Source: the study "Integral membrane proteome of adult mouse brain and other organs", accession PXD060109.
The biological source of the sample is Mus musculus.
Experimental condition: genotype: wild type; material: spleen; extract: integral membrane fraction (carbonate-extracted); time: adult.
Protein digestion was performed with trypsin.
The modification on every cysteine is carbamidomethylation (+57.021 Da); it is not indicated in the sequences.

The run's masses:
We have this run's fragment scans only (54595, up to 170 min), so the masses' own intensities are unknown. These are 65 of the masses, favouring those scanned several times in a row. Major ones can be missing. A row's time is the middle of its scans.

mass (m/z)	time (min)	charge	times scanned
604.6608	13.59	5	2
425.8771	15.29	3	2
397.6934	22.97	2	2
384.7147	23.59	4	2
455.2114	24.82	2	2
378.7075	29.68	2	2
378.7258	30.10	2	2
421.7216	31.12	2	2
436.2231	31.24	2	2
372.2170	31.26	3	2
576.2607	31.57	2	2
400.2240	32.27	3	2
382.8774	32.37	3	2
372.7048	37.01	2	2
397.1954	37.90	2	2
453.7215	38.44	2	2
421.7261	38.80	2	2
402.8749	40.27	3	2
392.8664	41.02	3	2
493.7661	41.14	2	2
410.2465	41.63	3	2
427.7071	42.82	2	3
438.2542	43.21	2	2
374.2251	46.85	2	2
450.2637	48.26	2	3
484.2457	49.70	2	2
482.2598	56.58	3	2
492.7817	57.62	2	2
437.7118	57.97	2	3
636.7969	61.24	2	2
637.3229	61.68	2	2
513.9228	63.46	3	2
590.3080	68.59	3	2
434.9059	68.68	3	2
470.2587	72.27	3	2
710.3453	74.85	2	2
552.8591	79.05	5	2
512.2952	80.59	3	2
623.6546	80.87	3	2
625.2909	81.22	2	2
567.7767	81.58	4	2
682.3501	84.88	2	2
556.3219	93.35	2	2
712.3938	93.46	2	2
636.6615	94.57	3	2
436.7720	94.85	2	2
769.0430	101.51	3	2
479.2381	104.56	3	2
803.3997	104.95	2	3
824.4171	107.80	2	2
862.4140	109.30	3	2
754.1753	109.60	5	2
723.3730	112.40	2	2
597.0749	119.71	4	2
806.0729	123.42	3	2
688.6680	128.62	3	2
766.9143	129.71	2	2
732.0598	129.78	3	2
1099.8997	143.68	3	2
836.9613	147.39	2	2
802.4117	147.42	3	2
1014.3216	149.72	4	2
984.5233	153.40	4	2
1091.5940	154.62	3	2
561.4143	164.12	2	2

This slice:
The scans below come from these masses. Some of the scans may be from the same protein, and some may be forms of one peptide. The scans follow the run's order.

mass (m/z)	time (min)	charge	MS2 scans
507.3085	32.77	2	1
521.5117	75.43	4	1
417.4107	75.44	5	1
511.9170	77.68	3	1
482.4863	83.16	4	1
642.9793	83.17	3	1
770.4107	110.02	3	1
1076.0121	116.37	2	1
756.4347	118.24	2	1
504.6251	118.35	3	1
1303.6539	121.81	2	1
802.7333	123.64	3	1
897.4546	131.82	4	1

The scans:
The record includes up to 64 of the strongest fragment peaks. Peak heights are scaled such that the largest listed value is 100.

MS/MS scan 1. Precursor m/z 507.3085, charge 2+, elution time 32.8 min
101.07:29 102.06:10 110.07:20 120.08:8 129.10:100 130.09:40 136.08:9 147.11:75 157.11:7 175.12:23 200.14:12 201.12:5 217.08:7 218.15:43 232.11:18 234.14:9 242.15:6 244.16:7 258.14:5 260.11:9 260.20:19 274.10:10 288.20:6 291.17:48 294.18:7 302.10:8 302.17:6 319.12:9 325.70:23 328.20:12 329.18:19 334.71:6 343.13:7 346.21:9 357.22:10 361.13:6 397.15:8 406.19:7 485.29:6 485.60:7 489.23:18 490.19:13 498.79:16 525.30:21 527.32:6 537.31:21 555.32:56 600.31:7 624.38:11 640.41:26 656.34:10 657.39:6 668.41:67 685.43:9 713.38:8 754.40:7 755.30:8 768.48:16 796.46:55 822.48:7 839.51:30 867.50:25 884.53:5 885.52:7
Best candidate: RVTPTLQAK, probability 99%
Fragment matches: 101.07: Q immonium, 129.10: y1-H2O, 130.09: y1-NH3, 147.11: y1, 200.14: y2-H2O, 201.12: y2-NH3, 218.15: y2, 242.15: int(LQ), 325.70: b6-H2O++, 328.20: y3-H2O, 329.18: y3-NH3, 334.71: b6++, 346.21: y3, 357.22: b3, 498.79: p-NH3++, 537.31: b5-H2O, 555.32: b5, 640.41: a6, 657.39: y6, 668.41: b6, 796.46: b7, 839.51: a8, 867.50: b8

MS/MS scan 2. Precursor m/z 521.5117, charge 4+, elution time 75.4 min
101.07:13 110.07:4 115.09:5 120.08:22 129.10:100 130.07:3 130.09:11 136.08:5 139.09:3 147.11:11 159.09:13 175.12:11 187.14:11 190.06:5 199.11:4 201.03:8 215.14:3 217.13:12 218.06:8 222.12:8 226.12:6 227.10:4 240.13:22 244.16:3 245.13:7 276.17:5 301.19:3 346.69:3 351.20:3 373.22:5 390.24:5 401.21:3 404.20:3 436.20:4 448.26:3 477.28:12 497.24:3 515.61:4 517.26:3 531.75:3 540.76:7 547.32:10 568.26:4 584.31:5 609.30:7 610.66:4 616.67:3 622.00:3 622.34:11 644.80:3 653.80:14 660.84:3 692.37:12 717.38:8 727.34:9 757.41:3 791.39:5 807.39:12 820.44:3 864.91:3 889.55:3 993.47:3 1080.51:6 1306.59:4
Best candidate: EKPFKFPESWDSQSSKR, probability 99%
Fragment matches: 101.07: Q immonium, 120.08: F immonium, 159.09: W immonium, 175.12: y1, 240.13: b2-H2O, 346.69: y6++, 373.22: y3-NH3, 390.24: y3, 404.20: y7++, 436.20: y11+++, 477.28: y4, 497.24: y8++, 517.26: p-NH3++++, 531.75: y9-H2O++, 540.76: y9++, 609.30: y15+++, 644.80: y11-H2O++, 653.80: y11++, 692.37: y6, 727.34: y12++, 791.39: y13++, 807.39: y7, 864.91: y14++, 993.47: y8, 1080.51: y9, 1306.59: y11

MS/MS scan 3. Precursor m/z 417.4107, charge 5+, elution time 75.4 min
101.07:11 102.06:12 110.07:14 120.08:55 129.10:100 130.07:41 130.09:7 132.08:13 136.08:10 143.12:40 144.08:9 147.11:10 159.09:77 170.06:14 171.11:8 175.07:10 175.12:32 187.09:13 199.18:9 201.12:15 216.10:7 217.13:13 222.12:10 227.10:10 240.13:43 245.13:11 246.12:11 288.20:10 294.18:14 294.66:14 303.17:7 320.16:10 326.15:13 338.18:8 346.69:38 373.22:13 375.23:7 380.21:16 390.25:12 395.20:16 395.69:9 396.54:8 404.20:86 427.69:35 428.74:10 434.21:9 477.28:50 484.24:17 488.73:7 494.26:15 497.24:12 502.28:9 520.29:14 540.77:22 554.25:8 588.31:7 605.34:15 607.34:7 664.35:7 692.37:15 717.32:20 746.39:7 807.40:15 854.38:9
The same neutral mass as scan 2, at another charge and at about the same time. The peaks in common include that scan's y1, y3, y4, y6, y6++, y7, y7++ and y8++.
Best candidate: EKPFKFPESWDSQSSKR, probability 90%
Fragment matches: 101.07: Q immonium, 102.06: a1, 120.08: F immonium, 159.09: W immonium, 175.07: int(SS), 175.12: y1, 216.10: int(SQ), 217.13: int(PF-CO), 227.10: int(PE), 240.13: b2-H2O, 245.13: int(PF), 294.66: y5-NH3++, 303.17: y5++, 346.69: y6++, 373.22: y3-NH3, 380.21: b6-H2O++, 390.25: y3, 395.20: y7-H2O++, 395.69: y7-NH3++, 404.20: y7++, 428.74: b7-H2O++, 477.28: y4, 488.73: y8-NH3++, 497.24: y8++, 520.29: int(PFKF), 588.31: y5-NH3, 605.34: y5, 692.37: y6, 746.39: int(PFKFPE), 807.40: y7

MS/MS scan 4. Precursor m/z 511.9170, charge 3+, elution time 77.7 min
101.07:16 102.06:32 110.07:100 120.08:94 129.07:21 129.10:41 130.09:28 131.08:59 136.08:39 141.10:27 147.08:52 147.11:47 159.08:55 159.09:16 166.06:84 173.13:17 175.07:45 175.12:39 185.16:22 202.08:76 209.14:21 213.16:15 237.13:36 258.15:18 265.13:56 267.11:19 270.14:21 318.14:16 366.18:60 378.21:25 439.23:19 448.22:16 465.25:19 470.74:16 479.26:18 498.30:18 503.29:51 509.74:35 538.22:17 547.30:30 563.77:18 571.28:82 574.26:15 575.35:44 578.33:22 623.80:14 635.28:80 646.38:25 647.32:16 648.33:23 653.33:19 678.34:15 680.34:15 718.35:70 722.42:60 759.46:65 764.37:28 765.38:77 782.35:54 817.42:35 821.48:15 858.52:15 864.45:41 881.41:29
Best candidate: SSIVEHVFPSEM[+15.9949]R, probability 99%
Fragment matches: 102.06: E immonium, 110.07: H immonium, 120.08: F immonium, 147.08: a2, 175.07: b2, 175.12: y1, 258.15: y2-CH4SO, 270.14: b3-H2O, 318.14: y5++, 366.18: int(VEH), 465.25: int(VEHV), 479.26: int(IVEH), 509.74: y8++, 538.22: y4, 571.28: y5-CH4SO, 574.26: y9++, 623.80: y10++, 635.28: y5, 653.33: b6, 680.34: y11++, 718.35: y6-CH4SO, 782.35: y6, 817.42: y7-CH4SO, 881.41: y7

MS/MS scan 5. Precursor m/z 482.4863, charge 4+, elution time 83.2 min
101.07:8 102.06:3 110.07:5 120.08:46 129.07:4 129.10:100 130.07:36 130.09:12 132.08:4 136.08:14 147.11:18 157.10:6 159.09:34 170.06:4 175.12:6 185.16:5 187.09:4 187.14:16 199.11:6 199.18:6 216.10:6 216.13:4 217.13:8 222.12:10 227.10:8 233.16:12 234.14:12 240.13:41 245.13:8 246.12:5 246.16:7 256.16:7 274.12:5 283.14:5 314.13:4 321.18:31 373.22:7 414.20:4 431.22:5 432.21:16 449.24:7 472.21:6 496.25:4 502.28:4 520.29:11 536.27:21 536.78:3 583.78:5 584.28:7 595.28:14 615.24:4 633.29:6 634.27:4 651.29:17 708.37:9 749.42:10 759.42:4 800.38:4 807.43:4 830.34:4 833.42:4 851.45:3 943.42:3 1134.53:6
Relative to scan 3, the neutral mass is about 156.10 Da lighter. Moved by the same mass: that scan's y3 to 234.14 (y2 here), y4 to 321.18 (y3 here), y5 to 449.24 (y4 here), y6 to 536.27 (y5 here), y7 to 651.29 (y6 here).
Best candidate: EKPFKFPESWDSQSSK, probability 90%
Fragment matches: 101.07: Q immonium, 102.06: a1, 120.08: F immonium, 129.10: y1-H2O, 130.09: y1-NH3, 147.11: y1, 159.09: W immonium, 199.11: int(PE-CO), 216.10: int(SQ), 216.13: y2-H2O, 217.13: int(PF-CO), 227.10: int(PE), 234.14: y2, 240.13: b2-H2O, 245.13: int(PF), 246.12: int(SW-CO), 274.12: int(SW), 314.13: int(PES), 321.18: y3, 373.22: int(KPF), 431.22: y4-H2O, 432.21: y4-NH3, 449.24: y4, 520.29: int(PFKF), 536.27: y5, 536.78: b9-H2O++, 615.24: int(PESWD), 633.29: y6-H2O, 634.27: y6-NH3, 651.29: y6, 759.42: b6-H2O

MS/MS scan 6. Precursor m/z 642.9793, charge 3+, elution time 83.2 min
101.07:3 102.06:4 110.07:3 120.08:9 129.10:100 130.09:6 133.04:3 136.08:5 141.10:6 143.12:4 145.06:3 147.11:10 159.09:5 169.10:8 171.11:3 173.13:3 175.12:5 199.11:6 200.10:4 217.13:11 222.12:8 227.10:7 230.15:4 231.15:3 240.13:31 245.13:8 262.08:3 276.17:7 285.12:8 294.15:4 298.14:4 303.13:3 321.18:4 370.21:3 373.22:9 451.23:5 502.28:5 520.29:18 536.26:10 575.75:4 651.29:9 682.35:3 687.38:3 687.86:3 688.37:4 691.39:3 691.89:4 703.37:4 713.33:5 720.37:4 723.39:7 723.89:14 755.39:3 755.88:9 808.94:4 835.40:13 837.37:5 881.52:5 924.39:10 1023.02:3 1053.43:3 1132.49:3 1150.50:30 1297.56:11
Same neutral mass as scan 5, in a different charge state and at about the same time. The peaks in common include that scan's y1, y3, y5 and y6.
Best candidate: EKPFKFPESWDSQSSK, probability 99%
Fragment matches: 101.07: Q immonium, 102.06: a1, 120.08: F immonium, 129.10: y1-H2O, 130.09: y1-NH3, 147.11: y1, 159.09: W immonium, 169.10: b3-H2O++, 230.15: a2, 240.13: b2-H2O, 285.12: int(SQS-H2O), 303.13: int(SQS), 321.18: y3, 373.22: int(KPF), 520.29: int(PFKF), 536.26: y5, 575.75: y10++, 651.29: y6, 713.33: y12++, 835.40: y14++, 837.37: y7, 1132.49: y10-H2O, 1150.50: y10, 1297.56: y11

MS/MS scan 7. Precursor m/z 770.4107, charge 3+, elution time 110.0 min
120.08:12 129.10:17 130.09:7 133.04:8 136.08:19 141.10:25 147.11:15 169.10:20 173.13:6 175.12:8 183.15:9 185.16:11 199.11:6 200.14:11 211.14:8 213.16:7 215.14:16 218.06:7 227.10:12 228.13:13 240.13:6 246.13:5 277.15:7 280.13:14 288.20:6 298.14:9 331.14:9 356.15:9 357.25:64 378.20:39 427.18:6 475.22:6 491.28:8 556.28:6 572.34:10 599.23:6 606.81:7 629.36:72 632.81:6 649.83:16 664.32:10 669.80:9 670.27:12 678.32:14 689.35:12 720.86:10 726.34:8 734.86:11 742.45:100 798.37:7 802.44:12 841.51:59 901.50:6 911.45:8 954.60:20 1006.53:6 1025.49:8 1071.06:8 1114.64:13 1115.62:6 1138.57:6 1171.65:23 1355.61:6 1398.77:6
Best candidate: APEENEKINLGCLVIGSQPLK, probability 99%
Fragment matches: 129.10: y1-H2O, 130.09: y1-NH3, 133.04: C(cam) immonium, 141.10: a2, 147.11: y1, 169.10: b2, 183.15: int(PL-CO), 185.16: int(LV-CO), 199.11: int(PE-CO), 200.14: int(IN-CO), 211.14: int(PL), 213.16: int(LV), 218.06: int(GC), 227.10: int(PE), 228.13: int(IN), 280.13: b3-H2O, 298.14: b3, 331.14: int(LGC), 356.15: int(PEE), 357.25: y3, 427.18: b4, 572.34: y5, 599.23: int(PEENE), 629.36: y6, 669.80: b12-NH3++, 670.27: b6, 678.32: b12++, 726.34: b13-NH3++, 734.86: b13++, 742.45: y7, 798.37: b7, 841.51: y8, 911.45: b8, 954.60: y9, 1006.53: y18++, 1025.49: b9, 1071.06: y19++, 1114.64: y10, 1138.57: b10, 1171.65: y11, 1355.61: b12, 1398.77: y13

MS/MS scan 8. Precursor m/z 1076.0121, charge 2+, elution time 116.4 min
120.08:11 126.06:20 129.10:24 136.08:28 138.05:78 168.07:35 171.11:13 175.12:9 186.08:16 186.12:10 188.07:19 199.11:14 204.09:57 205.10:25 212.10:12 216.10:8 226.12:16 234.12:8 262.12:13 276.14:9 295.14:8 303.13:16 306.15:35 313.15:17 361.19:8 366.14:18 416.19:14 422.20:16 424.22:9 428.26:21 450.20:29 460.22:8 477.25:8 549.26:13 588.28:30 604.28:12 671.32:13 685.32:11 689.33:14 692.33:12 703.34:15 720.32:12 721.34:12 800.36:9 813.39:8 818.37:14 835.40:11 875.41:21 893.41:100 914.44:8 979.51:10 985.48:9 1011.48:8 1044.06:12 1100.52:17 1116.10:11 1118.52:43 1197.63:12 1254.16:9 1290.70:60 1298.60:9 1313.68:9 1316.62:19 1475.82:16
Best candidate: STNFVTANPTPQPGGTFQTW, probability 90%
Fragment matches: 120.08: F immonium, 205.10: y1, 212.10: int(PGG), 216.10: int(GGT), 295.14: int(NPT-H2O), 303.13: b3, 306.15: y2, 313.15: int(NPT), 361.19: int(NFV), 416.19: y3-H2O, 422.20: a4, 424.22: int(PTPQ), 450.20: b4, 460.22: int(PGGTF), 549.26: b5, 588.28: int(PGGTFQ), 703.34: b7-H2O, 721.34: y6-H2O, 818.37: b8-NH3, 835.40: b8, 875.41: y8-H2O, 893.41: y8, 914.44: b9-H2O, 1100.52: y10-H2O, 1118.52: y10, 1298.60: y12-H2O, 1316.62: y12

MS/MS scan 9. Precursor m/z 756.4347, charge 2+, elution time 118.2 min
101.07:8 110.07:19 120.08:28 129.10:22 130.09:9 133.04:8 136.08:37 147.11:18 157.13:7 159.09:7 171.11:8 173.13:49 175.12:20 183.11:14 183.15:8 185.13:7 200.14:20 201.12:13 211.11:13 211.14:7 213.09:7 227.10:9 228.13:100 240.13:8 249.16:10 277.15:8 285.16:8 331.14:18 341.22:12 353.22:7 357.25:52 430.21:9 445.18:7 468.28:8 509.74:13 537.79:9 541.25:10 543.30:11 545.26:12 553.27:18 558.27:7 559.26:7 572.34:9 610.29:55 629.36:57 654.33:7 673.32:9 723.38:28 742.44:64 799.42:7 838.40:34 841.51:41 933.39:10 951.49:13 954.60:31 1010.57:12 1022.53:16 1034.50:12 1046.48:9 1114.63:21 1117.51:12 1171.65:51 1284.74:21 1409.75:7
Compared with scan 7, this peptide measures about 797.36 Da lighter. The peaks in common include that scan's y3, y5, y6, y7, y8, y9, y10 and y11. Moved by the same mass: that scan's b9 to 228.13 (b2 here), b10 to 341.22 (b3 here), b12 to 558.27 (b5 here).
Best candidate: INLGCLVIGSQPLK, probability 99%
Fragment matches: 101.07: Q immonium, 129.10: y1-H2O, 130.09: y1-NH3, 133.04: C(cam) immonium, 147.11: y1, 171.11: int(LG), 183.15: int(PL-CO), 200.14: a2, 211.11: b2-NH3, 211.14: int(PL), 228.13: b2, 285.16: int(NLG), 331.14: int(LGC), 341.22: b3, 357.25: y3, 430.21: int(GCLV), 445.18: int(NLGC), 468.28: y4-NH3, 541.25: b5-NH3, 558.27: b5, 572.34: y5, 629.36: y6, 654.33: b6-NH3, 742.44: y7, 841.51: y8, 954.60: y9, 1114.63: y10, 1171.65: y11, 1284.74: y12
Another precursor seems to contribute: SIPDGSEKGDFIALDLGGSSFR/3 at m/z 756.71, with 175.12: y1, 201.12: b2, 553.27: y5, 610.29: y6, 723.38: y7, 838.40: y8, 951.49: y9, 1022.53: y10

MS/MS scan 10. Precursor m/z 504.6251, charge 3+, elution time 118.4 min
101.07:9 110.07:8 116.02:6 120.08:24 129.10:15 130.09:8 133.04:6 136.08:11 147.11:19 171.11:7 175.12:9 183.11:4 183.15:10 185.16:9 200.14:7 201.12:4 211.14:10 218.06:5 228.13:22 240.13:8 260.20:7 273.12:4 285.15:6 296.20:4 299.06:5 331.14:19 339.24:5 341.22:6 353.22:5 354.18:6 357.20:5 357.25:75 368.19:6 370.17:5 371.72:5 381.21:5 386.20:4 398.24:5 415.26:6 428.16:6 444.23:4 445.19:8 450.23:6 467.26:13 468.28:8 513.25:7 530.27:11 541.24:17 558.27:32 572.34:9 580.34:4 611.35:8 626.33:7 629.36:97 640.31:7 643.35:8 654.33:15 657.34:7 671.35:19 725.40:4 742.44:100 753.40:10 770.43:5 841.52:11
Same neutral mass as scan 9, in a different charge state and at about the same time. Shared peaks include scan 9's b3, b5, y1, y3, y5, y6, y7 and y8.
Best candidate: INLGCLVIGSQPLK, probability 99%
Fragment matches: 101.07: Q immonium, 129.10: y1-H2O, 130.09: y1-NH3, 133.04: C(cam) immonium, 147.11: y1, 171.11: int(LG), 183.15: int(PL-CO), 200.14: a2, 211.14: int(PL), 218.06: int(GC), 228.13: b2, 260.20: y2, 273.12: int(GSQ), 285.15: int(NLG), 331.14: int(LGC), 339.24: y3-H2O, 341.22: b3, 357.25: y3, 370.17: int(GSQP), 371.72: y7++, 381.21: b4-NH3, 386.20: int(IGSQ), 398.24: b4, 444.23: int(LGCL), 445.19: int(NLGC), 468.28: y4-NH3, 530.27: a5, 541.24: b5-NH3, 558.27: b5, 572.34: y5, 611.35: y6-H2O, 629.36: y6, 643.35: a6, 654.33: b6-NH3, 671.35: b6, 742.44: y7, 753.40: b7-NH3, 841.52: y8

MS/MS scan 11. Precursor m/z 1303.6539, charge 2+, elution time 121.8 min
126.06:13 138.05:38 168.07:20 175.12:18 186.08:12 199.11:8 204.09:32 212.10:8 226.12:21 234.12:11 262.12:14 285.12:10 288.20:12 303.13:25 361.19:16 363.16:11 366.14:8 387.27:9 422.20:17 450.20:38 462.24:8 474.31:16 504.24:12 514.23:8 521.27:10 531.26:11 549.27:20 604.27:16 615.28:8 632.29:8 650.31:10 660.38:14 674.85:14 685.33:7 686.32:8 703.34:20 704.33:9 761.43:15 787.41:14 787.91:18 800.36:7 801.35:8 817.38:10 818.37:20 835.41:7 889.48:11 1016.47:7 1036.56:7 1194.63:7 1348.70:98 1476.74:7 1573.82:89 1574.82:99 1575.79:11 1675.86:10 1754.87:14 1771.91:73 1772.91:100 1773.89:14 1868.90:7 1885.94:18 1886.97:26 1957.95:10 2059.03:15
Compared with scan 8, this peptide measures about 455.28 Da heavier. Shared peaks include that scan's b3, b4 and b5. Shifted by that mass: scan 8's y1 to 660.38 (y5 here), y2 to 761.43 (y6 here), y8 to 1348.70 (y12 here), y10 to 1573.82 (y14 here), y12 to 1771.91 (y16 here).
Best candidate: STNFVTANPTPQPGGTFQTWSVLR, probability 99%
Fragment matches: 175.12: y1, 199.11: int(PT), 212.10: int(NP), 226.12: int(PQ), 234.12: int(NF-CO), 262.12: int(NF), 285.12: b3-H2O, 288.20: y2, 303.13: b3, 361.19: int(NFV), 363.16: int(TNF), 387.27: y3, 422.20: a4, 450.20: b4, 462.24: int(TNFV), 474.31: y4, 531.26: b5-H2O, 549.27: b5, 632.29: b6-H2O, 650.31: b6, 660.38: y5, 674.85: y12++, 703.34: b7-H2O, 761.43: y6, 787.41: y14++, 787.91: y14++ 13C, 817.38: b8-H2O, 818.37: b8-NH3, 889.48: y7, 1016.47: b10-NH3, 1036.56: y8, 1194.63: y10, 1348.70: y12, 1476.74: y13, 1573.82: y14, 1574.82: y14 13C, 1754.87: y16-NH3, 1771.91: y16, 1772.91: y16 13C, 1885.94: y17

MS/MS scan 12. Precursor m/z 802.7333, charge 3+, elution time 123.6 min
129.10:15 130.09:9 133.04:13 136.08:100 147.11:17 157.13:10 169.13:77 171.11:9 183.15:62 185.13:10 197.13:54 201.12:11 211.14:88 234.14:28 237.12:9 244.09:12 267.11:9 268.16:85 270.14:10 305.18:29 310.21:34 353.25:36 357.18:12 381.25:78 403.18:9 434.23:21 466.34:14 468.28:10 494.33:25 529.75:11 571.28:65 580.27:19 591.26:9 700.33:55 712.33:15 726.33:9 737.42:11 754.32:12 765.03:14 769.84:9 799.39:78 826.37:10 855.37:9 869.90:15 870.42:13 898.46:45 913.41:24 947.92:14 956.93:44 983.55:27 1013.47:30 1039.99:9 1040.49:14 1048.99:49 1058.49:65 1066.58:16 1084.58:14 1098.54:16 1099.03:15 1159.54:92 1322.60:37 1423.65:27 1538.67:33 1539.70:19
Best candidate: LPVALSSSLDTYTCVVEHEASK, probability 99%
Fragment matches: 129.10: y1-H2O, 130.09: y1-NH3, 133.04: C(cam) immonium, 136.08: Y immonium, 147.11: y1, 157.13: int(AL-CO), 169.13: int(PV-CO), 171.11: int(VA), 183.15: a2, 185.13: int(AL), 197.13: int(PV), 201.12: int(LS), 211.14: b2, 234.14: y2, 267.11: int(EH), 268.16: int(PVA), 305.18: y3, 310.21: b3, 353.25: a4, 381.25: b4, 403.18: int(SSLD), 434.23: y4, 466.34: a5, 494.33: b5, 529.75: y9++, 571.28: y5, 580.27: y10++, 700.33: y6, 712.33: y12++, 737.42: b8-H2O, 765.03: y21+++, 769.84: y13++, 799.39: y7, 869.90: y15++, 898.46: y8, 913.41: y16++, 947.92: y17-H2O++, 956.93: y17++, 983.55: b10, 1013.47: y18++, 1039.99: y19-H2O++, 1040.49: y19-H2O++ 13C, 1048.99: y19++, 1058.49: y9, 1066.58: b11-H2O, 1084.58: b11, 1159.54: y10, 1322.60: y11, 1423.65: y12, 1538.67: y13

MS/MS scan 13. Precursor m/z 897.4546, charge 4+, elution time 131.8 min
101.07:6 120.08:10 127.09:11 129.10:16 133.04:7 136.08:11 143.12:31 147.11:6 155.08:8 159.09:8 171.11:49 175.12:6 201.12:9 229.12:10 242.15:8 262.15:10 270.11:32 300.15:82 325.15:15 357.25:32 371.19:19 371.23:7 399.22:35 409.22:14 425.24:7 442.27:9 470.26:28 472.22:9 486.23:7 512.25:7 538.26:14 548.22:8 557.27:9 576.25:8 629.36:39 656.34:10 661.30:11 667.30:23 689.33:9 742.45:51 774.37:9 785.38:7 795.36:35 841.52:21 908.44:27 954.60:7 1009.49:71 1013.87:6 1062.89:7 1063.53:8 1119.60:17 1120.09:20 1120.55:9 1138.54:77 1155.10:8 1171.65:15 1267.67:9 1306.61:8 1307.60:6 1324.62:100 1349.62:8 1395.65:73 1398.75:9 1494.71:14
Compared with scan 7, the neutral mass is about 1277.58 Da heavier. Shared peaks include that scan's y1, y3, y6, y7, y8, y9 and y11.
Best candidate: GPDMFLLSECKAPEENEKINLGCLVIGSQPLK, probability 90%
Fragment matches: 101.07: Q immonium, 120.08: F immonium, 127.09: a2, 129.10: y1-H2O, 133.04: C(cam) immonium, 147.11: y1, 155.08: b2, 270.11: b3, 357.25: y3, 371.23: int(EKI), 548.22: b5, 629.36: y6, 661.30: b6, 742.45: y7, 774.37: b7, 841.52: y8, 954.60: y9, 1013.87: y27+++, 1062.89: y28+++, 1119.60: y20++, 1155.10: y21++, 1171.65: y11, 1349.62: b12

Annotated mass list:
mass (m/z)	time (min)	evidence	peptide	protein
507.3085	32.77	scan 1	RVTPTLQAK	Ighd
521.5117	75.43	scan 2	EKPFKFPESWDSQSSKR	Ighd
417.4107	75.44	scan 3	EKPFKFPESWDSQSSKR	Ighd
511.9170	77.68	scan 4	SSIVEHVFPSEM[+15.9949]R	Ighd
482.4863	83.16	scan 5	EKPFKFPESWDSQSSK	Ighd
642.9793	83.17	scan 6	EKPFKFPESWDSQSSK	Ighd
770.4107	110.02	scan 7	APEENEKINLGCLVIGSQPLK	Ighd
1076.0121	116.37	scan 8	STNFVTANPTPQPGGTFQTW	Ighd
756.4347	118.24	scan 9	INLGCLVIGSQPLK	Ighd
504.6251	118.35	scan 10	INLGCLVIGSQPLK	Ighd
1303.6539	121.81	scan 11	STNFVTANPTPQPGGTFQTWSVLR	Ighd
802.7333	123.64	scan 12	LPVALSSSLDTYTCVVEHEASK	Ighd
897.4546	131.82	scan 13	GPDMFLLSECKAPEENEKINLGCLVIGSQPLK	Ighd

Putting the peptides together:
- Scans 1, 2, 3, 4, 5, 6, 7, 8, 9, 10, 11, 12 and 13: 10 peptides of Immunoglobulin heavy constant delta (Ighd, A0A0A6YW14). These scans cover residues 5-36, 44-56, 88-112 and 179-224 of its 291 residues.